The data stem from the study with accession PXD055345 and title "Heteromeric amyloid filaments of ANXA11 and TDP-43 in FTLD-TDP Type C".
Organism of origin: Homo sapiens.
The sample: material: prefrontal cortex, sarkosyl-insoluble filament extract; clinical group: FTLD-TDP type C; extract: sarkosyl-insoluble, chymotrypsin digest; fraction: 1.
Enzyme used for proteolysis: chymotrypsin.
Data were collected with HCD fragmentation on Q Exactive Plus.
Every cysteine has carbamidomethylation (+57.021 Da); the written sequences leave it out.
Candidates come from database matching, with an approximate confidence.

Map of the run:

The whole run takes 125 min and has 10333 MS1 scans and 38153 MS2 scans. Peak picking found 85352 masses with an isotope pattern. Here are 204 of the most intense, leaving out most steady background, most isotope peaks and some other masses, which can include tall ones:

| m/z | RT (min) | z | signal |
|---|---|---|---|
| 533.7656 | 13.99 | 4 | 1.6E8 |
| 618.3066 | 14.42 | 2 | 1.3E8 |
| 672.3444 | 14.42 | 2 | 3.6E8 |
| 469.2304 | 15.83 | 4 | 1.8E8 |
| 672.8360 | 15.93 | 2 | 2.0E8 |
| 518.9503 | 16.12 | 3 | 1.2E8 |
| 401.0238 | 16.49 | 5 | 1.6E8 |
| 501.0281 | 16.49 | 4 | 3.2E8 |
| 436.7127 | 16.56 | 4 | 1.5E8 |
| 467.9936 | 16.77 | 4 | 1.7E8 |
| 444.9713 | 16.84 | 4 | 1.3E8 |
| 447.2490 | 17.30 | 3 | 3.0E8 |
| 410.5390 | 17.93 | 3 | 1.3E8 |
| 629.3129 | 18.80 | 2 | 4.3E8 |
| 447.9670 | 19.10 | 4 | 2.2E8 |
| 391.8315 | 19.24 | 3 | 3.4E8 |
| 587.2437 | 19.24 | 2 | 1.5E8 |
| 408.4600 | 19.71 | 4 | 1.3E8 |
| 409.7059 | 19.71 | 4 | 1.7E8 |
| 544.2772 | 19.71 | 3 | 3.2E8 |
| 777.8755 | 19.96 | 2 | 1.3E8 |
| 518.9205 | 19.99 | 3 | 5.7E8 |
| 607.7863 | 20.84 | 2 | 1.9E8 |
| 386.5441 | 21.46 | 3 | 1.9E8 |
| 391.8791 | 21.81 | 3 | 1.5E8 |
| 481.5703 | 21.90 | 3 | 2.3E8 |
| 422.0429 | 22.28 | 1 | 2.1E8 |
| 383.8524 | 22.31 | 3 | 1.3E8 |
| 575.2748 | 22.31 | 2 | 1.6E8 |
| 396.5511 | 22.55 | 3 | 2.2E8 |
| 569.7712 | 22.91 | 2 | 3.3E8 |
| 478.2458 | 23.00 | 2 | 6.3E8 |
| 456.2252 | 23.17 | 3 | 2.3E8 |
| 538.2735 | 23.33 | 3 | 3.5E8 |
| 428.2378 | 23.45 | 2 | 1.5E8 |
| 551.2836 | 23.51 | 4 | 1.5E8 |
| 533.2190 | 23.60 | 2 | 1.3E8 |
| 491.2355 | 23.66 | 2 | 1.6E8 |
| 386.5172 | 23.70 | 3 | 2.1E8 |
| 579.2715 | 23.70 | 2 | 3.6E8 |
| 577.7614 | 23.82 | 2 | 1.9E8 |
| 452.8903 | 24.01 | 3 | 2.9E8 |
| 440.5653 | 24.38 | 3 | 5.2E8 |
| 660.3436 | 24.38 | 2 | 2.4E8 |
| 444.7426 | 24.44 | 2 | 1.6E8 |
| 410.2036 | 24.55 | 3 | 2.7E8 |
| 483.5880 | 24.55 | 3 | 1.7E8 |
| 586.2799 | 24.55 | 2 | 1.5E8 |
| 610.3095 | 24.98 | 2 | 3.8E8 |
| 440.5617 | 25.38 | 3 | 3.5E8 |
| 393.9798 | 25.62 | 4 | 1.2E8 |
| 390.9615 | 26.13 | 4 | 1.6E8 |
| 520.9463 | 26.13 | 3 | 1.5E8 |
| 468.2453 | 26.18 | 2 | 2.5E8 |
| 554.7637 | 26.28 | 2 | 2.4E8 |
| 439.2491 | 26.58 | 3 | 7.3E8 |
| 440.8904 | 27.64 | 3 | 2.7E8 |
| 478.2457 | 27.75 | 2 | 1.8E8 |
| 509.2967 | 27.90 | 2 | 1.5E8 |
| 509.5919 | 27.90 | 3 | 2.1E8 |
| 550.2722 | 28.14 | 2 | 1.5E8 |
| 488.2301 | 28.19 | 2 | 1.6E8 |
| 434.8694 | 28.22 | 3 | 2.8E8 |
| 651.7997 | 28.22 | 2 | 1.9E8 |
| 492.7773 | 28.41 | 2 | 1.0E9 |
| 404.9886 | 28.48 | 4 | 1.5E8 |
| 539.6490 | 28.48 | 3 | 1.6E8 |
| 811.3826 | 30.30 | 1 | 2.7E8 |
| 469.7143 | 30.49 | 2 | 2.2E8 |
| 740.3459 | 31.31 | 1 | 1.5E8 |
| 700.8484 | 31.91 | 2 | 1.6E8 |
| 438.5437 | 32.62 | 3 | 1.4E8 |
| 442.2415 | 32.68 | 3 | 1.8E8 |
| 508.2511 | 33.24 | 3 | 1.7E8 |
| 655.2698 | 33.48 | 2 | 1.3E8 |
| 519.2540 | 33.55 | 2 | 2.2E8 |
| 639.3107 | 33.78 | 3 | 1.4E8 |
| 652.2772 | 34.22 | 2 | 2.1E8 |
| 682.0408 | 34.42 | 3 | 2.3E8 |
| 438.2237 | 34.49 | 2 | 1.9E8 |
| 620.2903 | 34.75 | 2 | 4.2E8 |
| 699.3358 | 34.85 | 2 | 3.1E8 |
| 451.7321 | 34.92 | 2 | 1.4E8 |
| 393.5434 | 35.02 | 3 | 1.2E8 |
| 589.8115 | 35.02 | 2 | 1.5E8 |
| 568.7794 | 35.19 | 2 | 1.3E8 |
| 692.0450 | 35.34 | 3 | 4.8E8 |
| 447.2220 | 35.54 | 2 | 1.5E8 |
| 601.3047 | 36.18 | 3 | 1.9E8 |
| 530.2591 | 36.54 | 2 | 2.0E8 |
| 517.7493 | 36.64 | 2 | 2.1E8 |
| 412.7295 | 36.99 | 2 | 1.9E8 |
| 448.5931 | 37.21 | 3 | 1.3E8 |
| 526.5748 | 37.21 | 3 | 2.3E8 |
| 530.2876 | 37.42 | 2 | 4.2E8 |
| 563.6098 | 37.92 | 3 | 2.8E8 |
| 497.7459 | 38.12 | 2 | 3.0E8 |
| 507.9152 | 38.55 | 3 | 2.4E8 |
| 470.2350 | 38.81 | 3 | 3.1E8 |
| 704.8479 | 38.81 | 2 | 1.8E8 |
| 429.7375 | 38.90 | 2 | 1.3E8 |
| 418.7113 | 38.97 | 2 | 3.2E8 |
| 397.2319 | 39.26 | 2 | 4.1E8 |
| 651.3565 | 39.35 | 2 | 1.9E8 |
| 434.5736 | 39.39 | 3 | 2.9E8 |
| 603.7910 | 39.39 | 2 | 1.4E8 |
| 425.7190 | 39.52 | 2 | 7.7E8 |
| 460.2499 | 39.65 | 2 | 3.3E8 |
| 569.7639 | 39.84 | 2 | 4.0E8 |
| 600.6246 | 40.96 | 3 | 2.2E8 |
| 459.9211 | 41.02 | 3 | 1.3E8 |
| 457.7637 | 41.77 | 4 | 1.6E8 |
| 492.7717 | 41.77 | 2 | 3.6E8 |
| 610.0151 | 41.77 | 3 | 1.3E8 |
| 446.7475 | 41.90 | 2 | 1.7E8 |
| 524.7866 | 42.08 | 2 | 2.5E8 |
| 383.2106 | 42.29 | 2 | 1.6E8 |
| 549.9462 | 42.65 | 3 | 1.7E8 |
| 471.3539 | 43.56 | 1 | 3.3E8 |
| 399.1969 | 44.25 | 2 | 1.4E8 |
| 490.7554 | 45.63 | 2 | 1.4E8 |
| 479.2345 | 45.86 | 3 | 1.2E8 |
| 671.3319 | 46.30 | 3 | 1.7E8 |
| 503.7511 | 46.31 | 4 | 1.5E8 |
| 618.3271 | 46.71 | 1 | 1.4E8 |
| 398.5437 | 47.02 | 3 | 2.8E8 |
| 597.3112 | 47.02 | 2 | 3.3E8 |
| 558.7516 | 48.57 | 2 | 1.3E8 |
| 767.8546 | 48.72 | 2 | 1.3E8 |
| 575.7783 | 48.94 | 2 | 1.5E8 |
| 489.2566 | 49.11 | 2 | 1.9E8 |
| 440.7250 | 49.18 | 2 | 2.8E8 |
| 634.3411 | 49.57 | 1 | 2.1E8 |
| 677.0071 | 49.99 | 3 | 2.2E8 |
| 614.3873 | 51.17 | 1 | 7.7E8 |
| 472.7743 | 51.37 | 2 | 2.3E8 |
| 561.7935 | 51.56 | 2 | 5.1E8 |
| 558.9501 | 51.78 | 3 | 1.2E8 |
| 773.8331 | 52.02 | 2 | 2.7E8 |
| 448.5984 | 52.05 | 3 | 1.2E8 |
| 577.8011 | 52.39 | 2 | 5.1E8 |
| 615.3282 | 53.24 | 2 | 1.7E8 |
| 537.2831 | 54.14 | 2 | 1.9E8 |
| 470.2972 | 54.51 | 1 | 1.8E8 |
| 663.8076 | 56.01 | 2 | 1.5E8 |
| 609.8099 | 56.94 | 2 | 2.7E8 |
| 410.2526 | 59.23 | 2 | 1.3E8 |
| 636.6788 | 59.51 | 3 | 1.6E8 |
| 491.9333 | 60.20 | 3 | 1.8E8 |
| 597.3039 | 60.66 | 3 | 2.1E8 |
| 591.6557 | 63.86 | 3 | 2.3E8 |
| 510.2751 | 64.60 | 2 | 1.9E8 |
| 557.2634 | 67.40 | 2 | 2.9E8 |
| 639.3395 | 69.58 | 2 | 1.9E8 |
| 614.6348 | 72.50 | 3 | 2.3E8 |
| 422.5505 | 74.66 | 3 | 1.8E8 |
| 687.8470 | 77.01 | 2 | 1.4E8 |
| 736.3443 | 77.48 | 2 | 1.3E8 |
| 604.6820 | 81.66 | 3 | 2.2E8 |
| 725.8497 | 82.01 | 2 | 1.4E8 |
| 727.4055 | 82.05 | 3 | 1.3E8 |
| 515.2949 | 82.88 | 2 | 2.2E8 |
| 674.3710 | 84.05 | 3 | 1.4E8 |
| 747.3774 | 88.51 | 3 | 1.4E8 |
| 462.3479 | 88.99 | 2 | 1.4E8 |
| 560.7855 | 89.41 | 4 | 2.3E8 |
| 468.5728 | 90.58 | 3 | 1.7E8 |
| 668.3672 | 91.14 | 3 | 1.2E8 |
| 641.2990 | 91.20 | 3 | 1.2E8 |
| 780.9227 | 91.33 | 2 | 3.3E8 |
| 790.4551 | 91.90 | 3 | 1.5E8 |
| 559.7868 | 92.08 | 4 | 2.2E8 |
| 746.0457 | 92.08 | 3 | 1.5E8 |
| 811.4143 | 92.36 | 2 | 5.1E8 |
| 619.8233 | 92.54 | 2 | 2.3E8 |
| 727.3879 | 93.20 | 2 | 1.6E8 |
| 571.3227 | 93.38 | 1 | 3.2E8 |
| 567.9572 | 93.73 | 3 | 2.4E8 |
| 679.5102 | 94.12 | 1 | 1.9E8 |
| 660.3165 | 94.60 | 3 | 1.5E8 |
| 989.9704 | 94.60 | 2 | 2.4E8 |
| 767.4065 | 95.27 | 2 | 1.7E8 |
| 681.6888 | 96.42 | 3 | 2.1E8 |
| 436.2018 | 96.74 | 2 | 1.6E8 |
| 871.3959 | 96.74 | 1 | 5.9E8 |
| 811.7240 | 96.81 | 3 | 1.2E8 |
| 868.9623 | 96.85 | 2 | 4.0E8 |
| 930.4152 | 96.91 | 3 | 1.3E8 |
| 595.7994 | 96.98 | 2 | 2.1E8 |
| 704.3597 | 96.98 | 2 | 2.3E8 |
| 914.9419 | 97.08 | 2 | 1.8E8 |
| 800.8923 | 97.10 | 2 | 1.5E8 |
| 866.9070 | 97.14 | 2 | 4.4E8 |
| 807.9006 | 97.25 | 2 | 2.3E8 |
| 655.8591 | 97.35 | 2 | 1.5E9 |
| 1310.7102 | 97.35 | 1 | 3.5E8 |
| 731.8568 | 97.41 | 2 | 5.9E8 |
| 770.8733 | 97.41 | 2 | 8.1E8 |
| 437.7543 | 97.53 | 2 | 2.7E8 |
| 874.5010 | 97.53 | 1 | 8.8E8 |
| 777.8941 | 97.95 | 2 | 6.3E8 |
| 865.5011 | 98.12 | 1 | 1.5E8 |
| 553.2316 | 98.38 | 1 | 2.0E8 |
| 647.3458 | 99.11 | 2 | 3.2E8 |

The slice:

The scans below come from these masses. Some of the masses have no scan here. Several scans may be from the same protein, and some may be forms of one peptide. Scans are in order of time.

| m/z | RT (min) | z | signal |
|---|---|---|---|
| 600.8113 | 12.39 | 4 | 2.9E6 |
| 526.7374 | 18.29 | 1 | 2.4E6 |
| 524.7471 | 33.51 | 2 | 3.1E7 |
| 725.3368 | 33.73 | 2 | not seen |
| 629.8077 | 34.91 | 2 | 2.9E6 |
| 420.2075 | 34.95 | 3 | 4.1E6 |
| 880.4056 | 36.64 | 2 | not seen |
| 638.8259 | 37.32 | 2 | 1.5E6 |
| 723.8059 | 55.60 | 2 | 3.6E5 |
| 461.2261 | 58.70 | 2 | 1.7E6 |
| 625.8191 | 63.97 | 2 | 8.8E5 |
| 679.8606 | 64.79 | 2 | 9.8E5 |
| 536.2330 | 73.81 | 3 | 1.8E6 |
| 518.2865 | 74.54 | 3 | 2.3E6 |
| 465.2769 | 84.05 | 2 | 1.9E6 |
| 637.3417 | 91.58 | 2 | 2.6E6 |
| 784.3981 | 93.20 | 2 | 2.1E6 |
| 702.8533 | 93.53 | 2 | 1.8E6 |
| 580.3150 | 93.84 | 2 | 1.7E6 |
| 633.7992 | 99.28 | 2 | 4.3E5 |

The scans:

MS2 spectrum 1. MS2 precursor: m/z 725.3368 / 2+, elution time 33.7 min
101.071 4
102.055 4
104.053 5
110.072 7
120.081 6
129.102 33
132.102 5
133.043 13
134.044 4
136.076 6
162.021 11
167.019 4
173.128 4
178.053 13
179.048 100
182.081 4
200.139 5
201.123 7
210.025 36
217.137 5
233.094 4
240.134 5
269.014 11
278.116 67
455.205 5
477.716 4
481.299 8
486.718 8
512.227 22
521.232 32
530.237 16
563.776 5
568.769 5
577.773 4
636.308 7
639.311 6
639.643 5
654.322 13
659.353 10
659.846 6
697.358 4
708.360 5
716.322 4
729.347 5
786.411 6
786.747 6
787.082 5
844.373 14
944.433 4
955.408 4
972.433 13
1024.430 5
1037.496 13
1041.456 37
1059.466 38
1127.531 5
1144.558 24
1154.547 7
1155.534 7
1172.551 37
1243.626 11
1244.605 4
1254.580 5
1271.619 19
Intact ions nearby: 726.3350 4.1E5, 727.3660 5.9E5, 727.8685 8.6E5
Possible peptides:
1. QVTREDDGASIVC (secure, 99%)
Protein: Cell adhesion molecule 3 (CADM3, Q8N126)
Explained peaks: 179.048 y1, 278.116 y2, 729.347 b6, 844.373 b7, 972.433 b9, 486.718 b9 2+, 1059.466 b10, 530.237 b10 2+, 1172.551 b11, 1271.619 b12, 636.308 b12 2+, 955.408 b9-NH3, 477.716 b9-H2O 2+, 1041.456 b10-H2O, 521.232 b10-H2O 2+, 1154.547 b11-H2O, 1155.534 b11-NH3, 577.773 b11-H2O 2+, 1254.580 b12-NH3, 101.071 a1, 200.139 a2, 944.433 a9, 1144.558 a11, 1243.626 a12, 716.322 p-H2O 2+, 173.128 internal-VT-CO, 201.123 internal-VT, 102.055 immonium E, 133.043 immonium C(cam)

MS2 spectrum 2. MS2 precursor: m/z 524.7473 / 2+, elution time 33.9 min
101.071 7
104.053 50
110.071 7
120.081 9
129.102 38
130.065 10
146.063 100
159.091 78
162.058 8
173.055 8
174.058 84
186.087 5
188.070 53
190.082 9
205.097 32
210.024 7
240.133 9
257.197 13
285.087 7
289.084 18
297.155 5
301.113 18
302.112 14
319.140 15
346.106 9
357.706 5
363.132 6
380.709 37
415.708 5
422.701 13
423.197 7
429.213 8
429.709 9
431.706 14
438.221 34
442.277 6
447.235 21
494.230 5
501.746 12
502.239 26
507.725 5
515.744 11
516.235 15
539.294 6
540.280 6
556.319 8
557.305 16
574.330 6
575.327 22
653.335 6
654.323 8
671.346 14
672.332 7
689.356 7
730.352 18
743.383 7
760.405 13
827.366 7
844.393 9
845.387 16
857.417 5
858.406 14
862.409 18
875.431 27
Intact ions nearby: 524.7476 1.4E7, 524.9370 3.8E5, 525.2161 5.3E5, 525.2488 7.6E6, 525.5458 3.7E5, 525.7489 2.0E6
Possible peptides:
1. [+42.0106]-MDGQKKNW (secure, 99%)
Protein: Isoform C of Reticulon-4 (RTN4, Q9NQC3-3)
Explained peaks: 205.097 y1, 319.140 y2, 447.235 y3, 575.327 y4, 760.405 y6, 380.709 y6 2+, 875.431 y7, 438.221 y7 2+, 174.058 b1, 289.084 b2, 346.106 b3, 730.352 b6, 844.393 b7, 422.701 b7 2+, 302.112 y2-NH3, 743.383 y6-NH3, 857.417 y7-H2O, 858.406 y7-NH3, 429.213 y7-H2O 2+, 429.709 y7-NH3 2+, 827.366 b7-NH3, 146.063 a1, 515.744 p-H2O 2+, 516.235 p-NH3 2+, 173.055 internal-DG, 186.087 internal-GQ, 257.197 internal-KK, 301.113 internal-DGQ, 442.277 internal-GQKK, 101.071 immonium Q, 104.053 immonium M, 159.091 immonium W

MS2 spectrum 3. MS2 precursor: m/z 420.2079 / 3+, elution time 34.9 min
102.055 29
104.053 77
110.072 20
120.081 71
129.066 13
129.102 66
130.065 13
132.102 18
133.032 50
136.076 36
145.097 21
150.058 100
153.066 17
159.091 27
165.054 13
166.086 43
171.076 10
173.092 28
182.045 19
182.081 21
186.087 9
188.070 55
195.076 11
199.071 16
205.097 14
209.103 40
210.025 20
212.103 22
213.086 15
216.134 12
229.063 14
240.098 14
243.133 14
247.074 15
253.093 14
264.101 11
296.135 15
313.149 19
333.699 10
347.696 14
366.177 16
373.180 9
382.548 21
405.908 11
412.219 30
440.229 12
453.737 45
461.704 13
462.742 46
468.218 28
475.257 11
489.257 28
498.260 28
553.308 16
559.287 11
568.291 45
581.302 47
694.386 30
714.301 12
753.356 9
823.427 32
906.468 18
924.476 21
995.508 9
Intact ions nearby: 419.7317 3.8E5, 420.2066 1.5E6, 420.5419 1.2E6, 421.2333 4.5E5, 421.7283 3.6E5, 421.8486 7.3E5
Possible peptides:
1. SKDHIIETANM (secure, 99%)
Protein: NADH-ubiquinone oxidoreductase chain 5 (MT-ND5, P03915)
Explained peaks: 150.058 y1, 264.101 y2, 216.134 b2, 166.086 b3 2+, 468.218 b4, 581.302 b5, 694.386 b6, 347.696 b6 2+, 823.427 b7, 412.219 b7 2+, 924.476 b8, 462.742 b8 2+, 995.508 b9, 498.260 b9 2+, 247.074 y2-NH3, 313.149 b3-H2O, 906.468 b8-H2O, 453.737 b8-H2O 2+, 489.257 b9-H2O 2+, 553.308 a5, 145.097 internal-TA-CO, 173.092 internal-TA, 186.087 internal-AN, 243.133 internal-IE, 253.093 internal-DH, 366.177 internal-DHI, 102.055 immonium E, 104.053 immonium M, 110.072 immonium H

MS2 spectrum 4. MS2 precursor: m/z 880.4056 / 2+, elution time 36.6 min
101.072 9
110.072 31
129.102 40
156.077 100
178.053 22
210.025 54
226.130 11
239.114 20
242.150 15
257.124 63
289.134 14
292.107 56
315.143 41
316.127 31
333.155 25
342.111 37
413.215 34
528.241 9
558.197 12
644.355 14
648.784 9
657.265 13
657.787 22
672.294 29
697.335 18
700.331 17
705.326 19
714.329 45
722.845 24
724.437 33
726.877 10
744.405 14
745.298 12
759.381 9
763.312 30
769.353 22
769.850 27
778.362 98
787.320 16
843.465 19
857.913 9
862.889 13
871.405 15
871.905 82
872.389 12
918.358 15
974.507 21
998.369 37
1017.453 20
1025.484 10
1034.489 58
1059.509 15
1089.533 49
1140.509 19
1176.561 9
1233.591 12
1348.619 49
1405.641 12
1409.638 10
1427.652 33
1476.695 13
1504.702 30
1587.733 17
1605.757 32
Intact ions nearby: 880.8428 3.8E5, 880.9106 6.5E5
Possible peptides:
1. KCQVKDHEDSSLQW (secure, 98%)
Protein: Cell adhesion molecule 3 (CADM3, Q8N126)
Explained peaks: 333.155 y2, 289.134 b2, 644.355 b5, 759.381 b6, 1025.484 b8, 1140.509 b9, 657.787 b11 2+, 1427.652 b12, 714.329 b12 2+, 778.362 b13 2+, 315.143 y2-H2O, 316.127 y2-NH3, 648.784 b11-H2O 2+, 1409.638 b12-H2O, 705.326 b12-H2O 2+, 769.353 b13-H2O 2+, 769.850 b13-NH3 2+, 871.405 p-H2O 2+, 101.072 immonium Q, 110.072 immonium H

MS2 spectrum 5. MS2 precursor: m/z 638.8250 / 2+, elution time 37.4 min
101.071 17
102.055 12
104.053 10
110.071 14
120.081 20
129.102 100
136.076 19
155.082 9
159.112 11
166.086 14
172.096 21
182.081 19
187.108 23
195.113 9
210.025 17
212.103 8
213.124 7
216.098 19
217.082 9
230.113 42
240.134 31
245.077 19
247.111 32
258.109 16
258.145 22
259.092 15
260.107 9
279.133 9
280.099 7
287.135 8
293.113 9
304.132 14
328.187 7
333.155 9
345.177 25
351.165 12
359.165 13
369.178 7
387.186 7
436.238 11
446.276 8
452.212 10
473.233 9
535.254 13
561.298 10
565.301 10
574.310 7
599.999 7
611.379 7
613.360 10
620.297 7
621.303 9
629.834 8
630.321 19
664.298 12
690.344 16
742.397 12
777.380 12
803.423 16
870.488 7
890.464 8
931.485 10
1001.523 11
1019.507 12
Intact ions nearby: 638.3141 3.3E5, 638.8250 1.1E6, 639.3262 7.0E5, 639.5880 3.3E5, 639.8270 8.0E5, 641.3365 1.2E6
Possible peptides:
1. KEELIEKMQE (secure, 99%)
Protein: Ribosomal protein uL24-like (RPL26L1, Q9UNX3)
Explained peaks: 535.254 y4, 664.298 y5, 777.380 y6, 890.464 y7, 1019.507 y8, 258.145 b2, 387.186 b3, 613.360 b5, 742.397 b6, 870.488 b7, 1001.523 b8, 565.301 b9 2+, 258.109 y2-H2O, 259.092 y2-NH3, 240.134 b2-H2O, 369.178 b3-H2O, 101.071 immonium Q, 102.055 immonium E, 104.053 immonium M

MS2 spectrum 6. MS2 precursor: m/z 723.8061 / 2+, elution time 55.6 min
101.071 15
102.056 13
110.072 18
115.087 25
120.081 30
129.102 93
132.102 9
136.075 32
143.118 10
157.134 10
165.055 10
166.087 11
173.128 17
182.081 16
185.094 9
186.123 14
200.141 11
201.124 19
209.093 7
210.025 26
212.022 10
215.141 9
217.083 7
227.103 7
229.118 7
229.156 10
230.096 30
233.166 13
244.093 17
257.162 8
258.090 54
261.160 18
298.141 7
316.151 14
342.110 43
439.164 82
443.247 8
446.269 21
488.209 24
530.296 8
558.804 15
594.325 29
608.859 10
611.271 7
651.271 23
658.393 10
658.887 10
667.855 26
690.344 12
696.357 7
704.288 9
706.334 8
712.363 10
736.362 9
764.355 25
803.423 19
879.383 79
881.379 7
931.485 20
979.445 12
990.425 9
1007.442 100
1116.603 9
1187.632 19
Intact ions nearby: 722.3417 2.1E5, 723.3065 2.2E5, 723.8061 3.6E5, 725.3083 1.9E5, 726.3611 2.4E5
Possible peptides:
1. RTDDYLDQPCY via the M+1 peak (secure, 99%)
Protein: Rab GDP dissociation inhibitor beta (GDI2, P50395)
Explained peaks: 182.081 y1, 342.110 y2, 439.164 y3, 488.209 b4, 651.271 b5, 764.355 b6, 879.383 b7, 1007.442 b8, 736.362 a6, 979.445 a8, 101.071 immonium Q, 136.075 immonium Y

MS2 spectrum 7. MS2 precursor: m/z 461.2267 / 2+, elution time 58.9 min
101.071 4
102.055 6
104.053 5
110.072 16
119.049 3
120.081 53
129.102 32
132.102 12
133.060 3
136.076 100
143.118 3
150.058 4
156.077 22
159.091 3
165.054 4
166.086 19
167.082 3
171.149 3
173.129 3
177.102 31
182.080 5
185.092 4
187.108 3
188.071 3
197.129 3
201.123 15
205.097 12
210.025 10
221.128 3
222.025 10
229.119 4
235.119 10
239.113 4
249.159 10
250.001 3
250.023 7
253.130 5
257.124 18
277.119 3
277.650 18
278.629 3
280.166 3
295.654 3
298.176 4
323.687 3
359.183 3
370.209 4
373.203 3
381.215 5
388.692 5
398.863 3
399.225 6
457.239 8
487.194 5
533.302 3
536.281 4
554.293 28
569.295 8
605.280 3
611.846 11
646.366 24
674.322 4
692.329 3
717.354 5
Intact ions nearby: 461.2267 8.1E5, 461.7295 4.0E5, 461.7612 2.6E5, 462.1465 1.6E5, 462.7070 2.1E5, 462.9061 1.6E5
Possible peptides:
1. GFYPSITH (secure, 99%)
Protein: NADH-ubiquinone oxidoreductase chain 5 (MT-ND5, P03915)
Explained peaks: 156.077 y1, 257.124 y2, 370.209 y3, 457.239 y4, 554.293 y5, 277.650 y5 2+, 717.354 y6, 359.183 y6 2+, 205.097 b2, 239.113 y2-H2O, 536.281 y5-H2O, 177.102 a2, 167.082 internal-PS-H2O, 173.129 internal-SI-CO, 185.092 internal-PS, 201.123 internal-SI, 280.166 internal-PSI-H2O, 298.176 internal-PSI, 399.225 internal-PSIT, 110.072 immonium H, 120.081 immonium F, 136.076 immonium Y

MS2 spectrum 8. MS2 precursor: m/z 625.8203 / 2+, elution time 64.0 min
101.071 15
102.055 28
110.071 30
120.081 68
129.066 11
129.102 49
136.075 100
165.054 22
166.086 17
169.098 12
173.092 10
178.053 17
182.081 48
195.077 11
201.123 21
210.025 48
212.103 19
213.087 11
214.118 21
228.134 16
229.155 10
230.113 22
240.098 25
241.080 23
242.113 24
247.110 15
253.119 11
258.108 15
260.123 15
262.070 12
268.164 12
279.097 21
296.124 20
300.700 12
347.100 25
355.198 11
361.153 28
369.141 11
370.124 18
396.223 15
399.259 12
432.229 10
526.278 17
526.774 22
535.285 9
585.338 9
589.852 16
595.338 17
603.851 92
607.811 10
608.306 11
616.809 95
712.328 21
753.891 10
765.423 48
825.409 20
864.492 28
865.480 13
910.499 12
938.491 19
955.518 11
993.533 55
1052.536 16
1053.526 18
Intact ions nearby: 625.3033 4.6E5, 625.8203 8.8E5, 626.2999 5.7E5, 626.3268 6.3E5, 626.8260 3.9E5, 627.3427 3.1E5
Possible peptides:
1. QEEVSRIINY (secure, 99%)
Protein: WASH complex subunit 5 (WASHC5, Q12768)
Explained peaks: 182.081 y1, 296.124 y2, 765.423 y6, 864.492 y7, 993.533 y8, 258.108 b2, 955.518 b8, 535.285 b9 2+, 279.097 y2-NH3, 240.098 b2-H2O, 241.080 b2-NH3, 369.141 b3-H2O, 370.124 b3-NH3, 712.328 b6-NH3, 825.409 b7-NH3, 938.491 b8-NH3, 1052.536 b9-NH3, 526.278 b9-H2O 2+, 526.774 b9-NH3 2+, 101.071 a1, 230.113 a2, 228.134 internal-IN, 102.055 immonium E, 136.075 immonium Y

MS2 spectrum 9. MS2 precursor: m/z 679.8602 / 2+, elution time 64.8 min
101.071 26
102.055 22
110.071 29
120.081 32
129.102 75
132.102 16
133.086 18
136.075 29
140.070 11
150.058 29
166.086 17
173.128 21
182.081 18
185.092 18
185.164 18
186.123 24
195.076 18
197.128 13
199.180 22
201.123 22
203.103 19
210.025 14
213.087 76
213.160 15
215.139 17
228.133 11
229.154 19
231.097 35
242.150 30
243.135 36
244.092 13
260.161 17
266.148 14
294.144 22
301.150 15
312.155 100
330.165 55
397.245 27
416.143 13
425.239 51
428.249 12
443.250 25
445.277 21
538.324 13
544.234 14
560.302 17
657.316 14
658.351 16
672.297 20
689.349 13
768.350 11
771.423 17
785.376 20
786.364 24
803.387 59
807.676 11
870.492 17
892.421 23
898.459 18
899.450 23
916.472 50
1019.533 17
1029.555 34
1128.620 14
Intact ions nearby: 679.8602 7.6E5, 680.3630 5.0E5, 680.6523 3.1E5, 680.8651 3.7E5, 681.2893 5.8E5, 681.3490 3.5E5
Possible peptides:
1. ETVLLNEDGKQL (secure, 99%)
Protein: WASH complex subunit 5 (WASHC5, Q12768)
Explained peaks: 132.102 y1, 260.161 y2, 445.277 y4, 560.302 y5, 689.349 y6, 803.387 y7, 916.472 y8, 1029.555 y9, 1128.620 y10, 231.097 b2, 330.165 b3, 443.250 b4, 242.150 y2-H2O, 243.135 y2-NH3, 428.249 y4-NH3, 785.376 y7-H2O, 786.364 y7-NH3, 898.459 y8-H2O, 899.450 y8-NH3, 213.087 b2-H2O, 312.155 b3-H2O, 425.239 b4-H2O, 538.324 b5-H2O, 102.055 a1, 203.103 a2, 173.128 internal-TV-CO, 185.164 internal-VL-CO, 186.123 internal-GK, 201.123 internal-TV, 213.160 internal-VL, 228.133 internal-LN, 244.092 internal-NE, 301.150 internal-DGK, 416.143 internal-NEDG, 101.071 immonium Q

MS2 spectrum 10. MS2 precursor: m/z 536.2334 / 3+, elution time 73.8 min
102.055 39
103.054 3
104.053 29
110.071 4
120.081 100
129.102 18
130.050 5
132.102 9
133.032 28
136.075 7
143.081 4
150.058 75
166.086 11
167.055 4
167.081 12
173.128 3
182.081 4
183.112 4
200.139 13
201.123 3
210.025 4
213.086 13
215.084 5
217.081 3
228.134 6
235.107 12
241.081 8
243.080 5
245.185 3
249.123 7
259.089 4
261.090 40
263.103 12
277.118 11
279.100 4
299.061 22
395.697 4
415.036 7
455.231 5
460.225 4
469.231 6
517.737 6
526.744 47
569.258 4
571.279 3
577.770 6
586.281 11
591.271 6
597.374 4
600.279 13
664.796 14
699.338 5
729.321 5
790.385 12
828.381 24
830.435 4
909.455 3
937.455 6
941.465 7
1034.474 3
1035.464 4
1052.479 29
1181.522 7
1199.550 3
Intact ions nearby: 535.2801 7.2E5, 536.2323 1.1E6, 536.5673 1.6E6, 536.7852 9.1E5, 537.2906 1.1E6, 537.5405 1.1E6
Possible peptides:
1. KRMTGSEFDFEEM (secure, 99%)
Protein: Rab GDP dissociation inhibitor beta (GDI2, P50395)
Explained peaks: 150.058 y1, 279.100 y2, 790.385 b7, 395.697 b7 2+, 937.455 b8, 469.231 b8 2+, 1052.479 b9, 526.744 b9 2+, 1199.550 b10, 600.279 b10 2+, 664.796 b11 2+, 729.321 b12 2+, 261.090 y2-H2O, 460.225 b8-H2O 2+, 1034.474 b9-H2O, 517.737 b9-H2O 2+, 591.271 b10-H2O 2+, 909.455 a8, 217.081 internal-SE, 235.107 internal-FD-CO, 249.123 internal-EF-CO, 263.103 internal-FD, 277.118 internal-EF, 102.055 immonium E, 104.053 immonium M, 120.081 immonium F

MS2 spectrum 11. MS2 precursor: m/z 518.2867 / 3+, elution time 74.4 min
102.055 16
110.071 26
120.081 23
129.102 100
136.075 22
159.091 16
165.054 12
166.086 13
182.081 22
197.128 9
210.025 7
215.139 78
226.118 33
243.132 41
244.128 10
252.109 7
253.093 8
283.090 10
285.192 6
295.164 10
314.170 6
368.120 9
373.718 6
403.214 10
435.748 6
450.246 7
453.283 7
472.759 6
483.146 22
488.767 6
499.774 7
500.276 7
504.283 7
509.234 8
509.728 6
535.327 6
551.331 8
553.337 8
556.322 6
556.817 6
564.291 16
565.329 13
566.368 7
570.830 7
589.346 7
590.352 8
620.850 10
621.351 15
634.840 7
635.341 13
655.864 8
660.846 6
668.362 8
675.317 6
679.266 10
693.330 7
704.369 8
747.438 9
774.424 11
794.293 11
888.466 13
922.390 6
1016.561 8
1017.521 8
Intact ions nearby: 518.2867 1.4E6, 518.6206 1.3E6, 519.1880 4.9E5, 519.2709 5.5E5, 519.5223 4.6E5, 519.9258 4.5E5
Possible peptides:
1. LEAAGIHNPLNKIY (secure, 99%)
Protein: WASH complex subunit 5 (WASHC5, Q12768)
Explained peaks: 182.081 y1, 295.164 y2, 747.438 y6, 499.774 y8 2+, 556.322 y9 2+, 655.864 y12 2+, 243.132 b2, 314.170 b3, 1016.561 b10, 620.850 b12-H2O 2+, 215.139 a2, 453.283 internal-PLNK, 566.368 internal-PLNKI, 102.055 immonium E, 110.071 immonium H, 136.075 immonium Y, 500.276 y8 2+ isotope, 621.351 b12-H2O 2+ isotope

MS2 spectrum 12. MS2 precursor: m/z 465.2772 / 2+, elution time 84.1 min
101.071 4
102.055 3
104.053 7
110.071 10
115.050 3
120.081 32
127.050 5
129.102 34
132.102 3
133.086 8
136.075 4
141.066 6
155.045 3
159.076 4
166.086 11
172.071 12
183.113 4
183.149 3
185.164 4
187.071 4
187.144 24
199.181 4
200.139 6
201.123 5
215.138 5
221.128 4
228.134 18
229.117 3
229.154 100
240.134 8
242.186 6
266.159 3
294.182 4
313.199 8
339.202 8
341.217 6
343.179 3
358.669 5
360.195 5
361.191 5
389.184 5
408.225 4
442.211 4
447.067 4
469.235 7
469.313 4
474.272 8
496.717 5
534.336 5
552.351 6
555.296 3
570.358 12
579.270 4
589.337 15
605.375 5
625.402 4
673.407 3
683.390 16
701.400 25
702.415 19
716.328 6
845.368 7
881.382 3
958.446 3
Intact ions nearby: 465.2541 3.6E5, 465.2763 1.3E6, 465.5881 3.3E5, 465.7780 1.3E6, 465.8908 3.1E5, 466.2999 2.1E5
Possible peptides:
1. GGLLKTMPL (secure, 99%)
Protein: NADH-ubiquinone oxidoreductase chain 5 (MT-ND5, P03915)
Explained peaks: 132.102 y1, 229.154 y2, 360.195 y3, 589.337 y5, 702.415 y6, 115.050 b2, 228.134 b3, 341.217 b4, 469.313 b5, 570.358 b6, 701.400 b7, 552.351 b6-H2O, 683.390 b7-H2O, 200.139 a3, 673.407 a7, 242.186 internal-LK, 343.179 internal-KTM-H2O, 361.191 internal-KTM, 474.272 internal-LKTM, 104.053 immonium M

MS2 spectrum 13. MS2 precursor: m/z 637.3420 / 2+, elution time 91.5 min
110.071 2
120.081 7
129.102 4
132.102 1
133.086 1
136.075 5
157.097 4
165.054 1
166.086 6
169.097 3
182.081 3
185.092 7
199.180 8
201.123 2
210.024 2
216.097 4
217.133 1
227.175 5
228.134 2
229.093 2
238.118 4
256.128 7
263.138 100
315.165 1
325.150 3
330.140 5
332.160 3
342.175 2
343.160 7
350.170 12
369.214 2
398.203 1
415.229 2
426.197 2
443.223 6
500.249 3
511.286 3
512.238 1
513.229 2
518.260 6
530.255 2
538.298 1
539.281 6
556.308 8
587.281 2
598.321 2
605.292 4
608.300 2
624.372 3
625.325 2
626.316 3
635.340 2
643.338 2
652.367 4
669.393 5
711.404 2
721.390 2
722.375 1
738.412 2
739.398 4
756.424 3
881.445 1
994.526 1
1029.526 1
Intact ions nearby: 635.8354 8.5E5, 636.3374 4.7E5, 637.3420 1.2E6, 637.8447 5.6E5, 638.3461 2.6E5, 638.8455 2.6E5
Possible peptides:
1. LITNNISPASPF (secure, 99%)
Protein: NADH-ubiquinone oxidoreductase chain 5 (MT-ND5, P03915)
Explained peaks: 166.086 y1, 263.138 y2, 350.170 y3, 518.260 y5, 605.292 y6, 227.175 b2, 556.308 b5, 669.393 b6, 756.424 b7, 332.160 y3-H2O, 500.249 y5-H2O, 587.281 y6-H2O, 538.298 b5-H2O, 539.281 b5-NH3, 652.367 b6-NH3, 738.412 b7-H2O, 739.398 b7-NH3, 994.526 b10-NH3, 199.180 a2, 157.097 internal-SP-CO, 169.097 internal-PA, 185.092 internal-SP, 201.123 internal-IS, 216.097 internal-TN, 228.134 internal-NI, 229.093 internal-NN, 238.118 internal-SPA-H2O, 256.128 internal-SPA, 315.165 internal-NIS, 330.140 internal-TNN, 342.175 internal-NNI, 343.160 internal-SPAS, 369.214 internal-ISPA, 443.223 internal-ITNN, 120.081 immonium F

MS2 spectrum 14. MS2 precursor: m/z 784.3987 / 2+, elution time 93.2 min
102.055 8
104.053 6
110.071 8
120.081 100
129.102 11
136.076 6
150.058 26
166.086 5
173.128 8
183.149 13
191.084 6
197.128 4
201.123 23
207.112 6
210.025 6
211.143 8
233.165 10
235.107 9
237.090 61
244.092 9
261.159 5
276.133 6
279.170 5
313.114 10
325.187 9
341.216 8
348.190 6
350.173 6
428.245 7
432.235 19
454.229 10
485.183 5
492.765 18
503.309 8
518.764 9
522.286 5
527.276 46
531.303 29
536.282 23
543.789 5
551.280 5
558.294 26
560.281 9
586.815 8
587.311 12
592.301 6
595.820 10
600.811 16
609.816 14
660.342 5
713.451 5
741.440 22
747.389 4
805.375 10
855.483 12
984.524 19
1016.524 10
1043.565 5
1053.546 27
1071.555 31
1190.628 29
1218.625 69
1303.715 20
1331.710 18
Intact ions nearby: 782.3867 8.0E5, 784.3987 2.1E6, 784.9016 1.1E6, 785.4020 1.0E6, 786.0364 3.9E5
Possible peptides:
1. FQRVPINESFISM (secure, 99%)
Protein: WASH complex subunit 5 (WASHC5, Q12768)
Explained peaks: 150.058 y1, 237.090 y2, 350.173 y3, 276.133 b2, 432.235 b3, 531.303 b4, 741.440 b6, 855.483 b7, 428.245 b7 2+, 984.524 b8, 492.765 b8 2+, 1071.555 b9, 536.282 b9 2+, 1218.625 b10, 609.816 b10 2+, 1331.710 b11, 1053.546 b9-H2O, 527.276 b9-H2O 2+, 600.811 b10-H2O 2+, 503.309 a4, 1043.565 a9, 1190.628 a10, 1303.715 a11, 173.128 internal-IS-CO, 183.149 internal-PI-CO, 197.128 internal-VP, 201.123 internal-IS, 207.112 internal-SF-CO, 211.143 internal-PI, 233.165 internal-FI-CO, 235.107 internal-SF, 244.092 internal-NE, 261.159 internal-FI, 325.187 internal-PIN, 348.190 internal-SFI, 454.229 internal-PINE, 102.055 immonium E, 104.053 immonium M, 120.081 immonium F

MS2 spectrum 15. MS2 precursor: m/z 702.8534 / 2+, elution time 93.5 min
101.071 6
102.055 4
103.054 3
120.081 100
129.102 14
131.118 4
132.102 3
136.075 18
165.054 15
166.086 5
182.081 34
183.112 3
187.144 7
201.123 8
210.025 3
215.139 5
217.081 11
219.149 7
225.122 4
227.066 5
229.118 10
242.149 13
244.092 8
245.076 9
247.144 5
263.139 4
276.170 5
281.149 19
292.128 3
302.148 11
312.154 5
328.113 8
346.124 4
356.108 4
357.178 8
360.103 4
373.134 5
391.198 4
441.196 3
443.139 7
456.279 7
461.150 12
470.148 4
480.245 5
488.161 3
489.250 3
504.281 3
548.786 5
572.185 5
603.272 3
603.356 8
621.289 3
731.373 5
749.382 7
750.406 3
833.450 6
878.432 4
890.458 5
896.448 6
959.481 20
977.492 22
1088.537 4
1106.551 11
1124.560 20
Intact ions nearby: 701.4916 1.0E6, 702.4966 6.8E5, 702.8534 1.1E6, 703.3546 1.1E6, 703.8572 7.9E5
Possible peptides:
1. LDFKVTEGSFVY (secure, 99%)
Protein: Rab GDP dissociation inhibitor beta (GDI2, P50395)
Explained peaks: 182.081 y1, 281.149 y2, 229.118 b2, 504.281 b4, 890.458 b8, 977.492 b9, 489.250 b9 2+, 1124.560 b10, 263.139 y2-H2O, 959.481 b9-H2O, 480.245 b9-H2O 2+, 1106.551 b10-H2O, 201.123 a2, 219.149 internal-FV-CO, 247.144 internal-FV, 276.170 internal-FK, 292.128 internal-GSF, 391.198 internal-DFK, 102.055 immonium E, 120.081 immonium F, 136.075 immonium Y

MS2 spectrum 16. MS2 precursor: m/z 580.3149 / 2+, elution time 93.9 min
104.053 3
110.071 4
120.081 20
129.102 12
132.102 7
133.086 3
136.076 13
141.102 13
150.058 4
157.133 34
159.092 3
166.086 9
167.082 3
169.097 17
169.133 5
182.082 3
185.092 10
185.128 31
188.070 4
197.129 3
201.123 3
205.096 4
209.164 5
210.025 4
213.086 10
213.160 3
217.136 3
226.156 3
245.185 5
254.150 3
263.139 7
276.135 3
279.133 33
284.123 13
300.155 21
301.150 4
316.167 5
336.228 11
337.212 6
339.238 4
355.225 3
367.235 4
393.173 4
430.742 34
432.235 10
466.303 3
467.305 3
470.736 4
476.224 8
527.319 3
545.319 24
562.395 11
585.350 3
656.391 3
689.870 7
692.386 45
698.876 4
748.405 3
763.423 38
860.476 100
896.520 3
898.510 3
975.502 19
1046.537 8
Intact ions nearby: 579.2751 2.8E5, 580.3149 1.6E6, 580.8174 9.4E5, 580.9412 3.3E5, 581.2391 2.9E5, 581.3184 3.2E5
Possible peptides:
1. LADPAFIRAW (secure, 99%)
Protein: Branched-chain-amino-acid aminotransferase, mitochondrial (BCAT2, O15382)
Explained peaks: 205.096 y1, 276.135 y2, 432.235 y3, 545.319 y4, 692.386 y5, 763.423 y6, 860.476 y7, 430.742 y7 2+, 975.502 y8, 1046.537 y9, 185.128 b2, 300.155 b3, 157.133 a2, 141.102 internal-PA-CO, 169.097 internal-PA, 185.092 internal-DP-CO, 213.086 internal-DP, 284.123 internal-ADP, 316.167 internal-PAF, 585.350 internal-PAFIR, 656.391 internal-PAFIRA, 120.081 immonium F, 159.092 immonium W

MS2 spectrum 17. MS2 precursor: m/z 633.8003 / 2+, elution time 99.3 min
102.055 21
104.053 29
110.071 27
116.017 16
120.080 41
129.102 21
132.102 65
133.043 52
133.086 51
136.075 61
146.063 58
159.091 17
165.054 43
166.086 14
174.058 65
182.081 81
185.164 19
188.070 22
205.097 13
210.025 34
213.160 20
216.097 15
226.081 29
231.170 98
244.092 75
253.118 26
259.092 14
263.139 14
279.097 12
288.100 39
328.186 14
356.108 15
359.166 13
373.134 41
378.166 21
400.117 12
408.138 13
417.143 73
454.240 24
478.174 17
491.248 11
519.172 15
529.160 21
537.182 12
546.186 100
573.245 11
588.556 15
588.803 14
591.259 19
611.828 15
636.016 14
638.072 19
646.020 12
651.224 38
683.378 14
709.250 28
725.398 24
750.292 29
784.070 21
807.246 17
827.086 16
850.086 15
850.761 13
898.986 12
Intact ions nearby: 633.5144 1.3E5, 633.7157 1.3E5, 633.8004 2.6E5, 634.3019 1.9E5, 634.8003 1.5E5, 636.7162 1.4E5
Possible peptides:
1. [+42.0106]-MNEEYDVIVL (secure, 99%)
Protein: Rab GDP dissociation inhibitor beta (GDI2, P50395)
Explained peaks: 132.102 y1, 231.170 y2, 174.058 b1, 288.100 b2, 417.143 b3, 546.186 b4, 709.250 b5, 213.160 y2-H2O, 400.117 b3-NH3, 529.160 b4-NH3, 807.246 b6-NH3, 146.063 a1, 328.186 internal-DVI, 373.134 internal-NEE, 378.166 internal-YDV, 408.138 internal-EYD, 491.248 internal-YDVI, 537.182 internal-EEYD, 102.055 immonium E, 104.053 immonium M, 136.075 immonium Y

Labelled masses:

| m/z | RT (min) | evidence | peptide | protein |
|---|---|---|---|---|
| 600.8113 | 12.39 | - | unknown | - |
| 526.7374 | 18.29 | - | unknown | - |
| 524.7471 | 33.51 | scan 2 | [+42.0106]-MDGQKKNW | RTN4 |
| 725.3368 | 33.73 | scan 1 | QVTREDDGASIVC | CADM3 |
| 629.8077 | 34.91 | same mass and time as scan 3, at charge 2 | SKDHIIETANM | MT-ND5 |
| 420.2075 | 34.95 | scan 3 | SKDHIIETANM | MT-ND5 |
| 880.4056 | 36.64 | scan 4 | KCQVKDHEDSSLQW | CADM3 |
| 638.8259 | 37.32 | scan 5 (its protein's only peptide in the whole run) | KEELIEKMQE | RPL26L1 (rests on one peptide) |
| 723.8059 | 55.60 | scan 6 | RTDDYLDQPCY via the M+1 peak | GDI2 |
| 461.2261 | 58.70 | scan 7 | GFYPSITH | MT-ND5 |
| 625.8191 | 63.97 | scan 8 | QEEVSRIINY | WASHC5 |
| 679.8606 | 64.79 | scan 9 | ETVLLNEDGKQL | WASHC5 |
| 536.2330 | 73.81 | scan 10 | KRMTGSEFDFEEM | GDI2 |
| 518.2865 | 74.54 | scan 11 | LEAAGIHNPLNKIY | WASHC5 |
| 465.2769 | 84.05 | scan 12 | GGLLKTMPL | MT-ND5 |
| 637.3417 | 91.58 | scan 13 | LITNNISPASPF | MT-ND5 |
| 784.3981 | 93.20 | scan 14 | FQRVPINESFISM | WASHC5 |
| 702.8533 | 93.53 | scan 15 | LDFKVTEGSFVY | GDI2 |
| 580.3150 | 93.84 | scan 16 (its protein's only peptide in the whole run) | LADPAFIRAW | BCAT2 (rests on one peptide) |
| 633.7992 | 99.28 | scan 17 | [+42.0106]-MNEEYDVIVL | GDI2 |

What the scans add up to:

- Scans 1 and 4: 2 peptides of Cell adhesion molecule 3 (CADM3, Q8N126). These scans cover residues 49-62 and 197-209 of its 398 residues.
- Scans 3, 7, 12 and 13: 4 peptides of NADH-ubiquinone oxidoreductase chain 5 (MT-ND5, P03915). These scans cover residues 360-368, 391-401, 467-478 and 527-534 of its 603 residues.
- Scans 6, 10, 15 and 17: 4 peptides of Rab GDP dissociation inhibitor beta (GDI2, P50395). These scans cover residues 1-10, 100-111, 193-203 and 422-434 of its 445 residues.
- Scans 8, 9, 11 and 14: 4 peptides of WASH complex subunit 5 (WASHC5, Q12768). These scans cover residues 127-138, 212-224, 771-780 and 1017-1030 of its 1159 residues.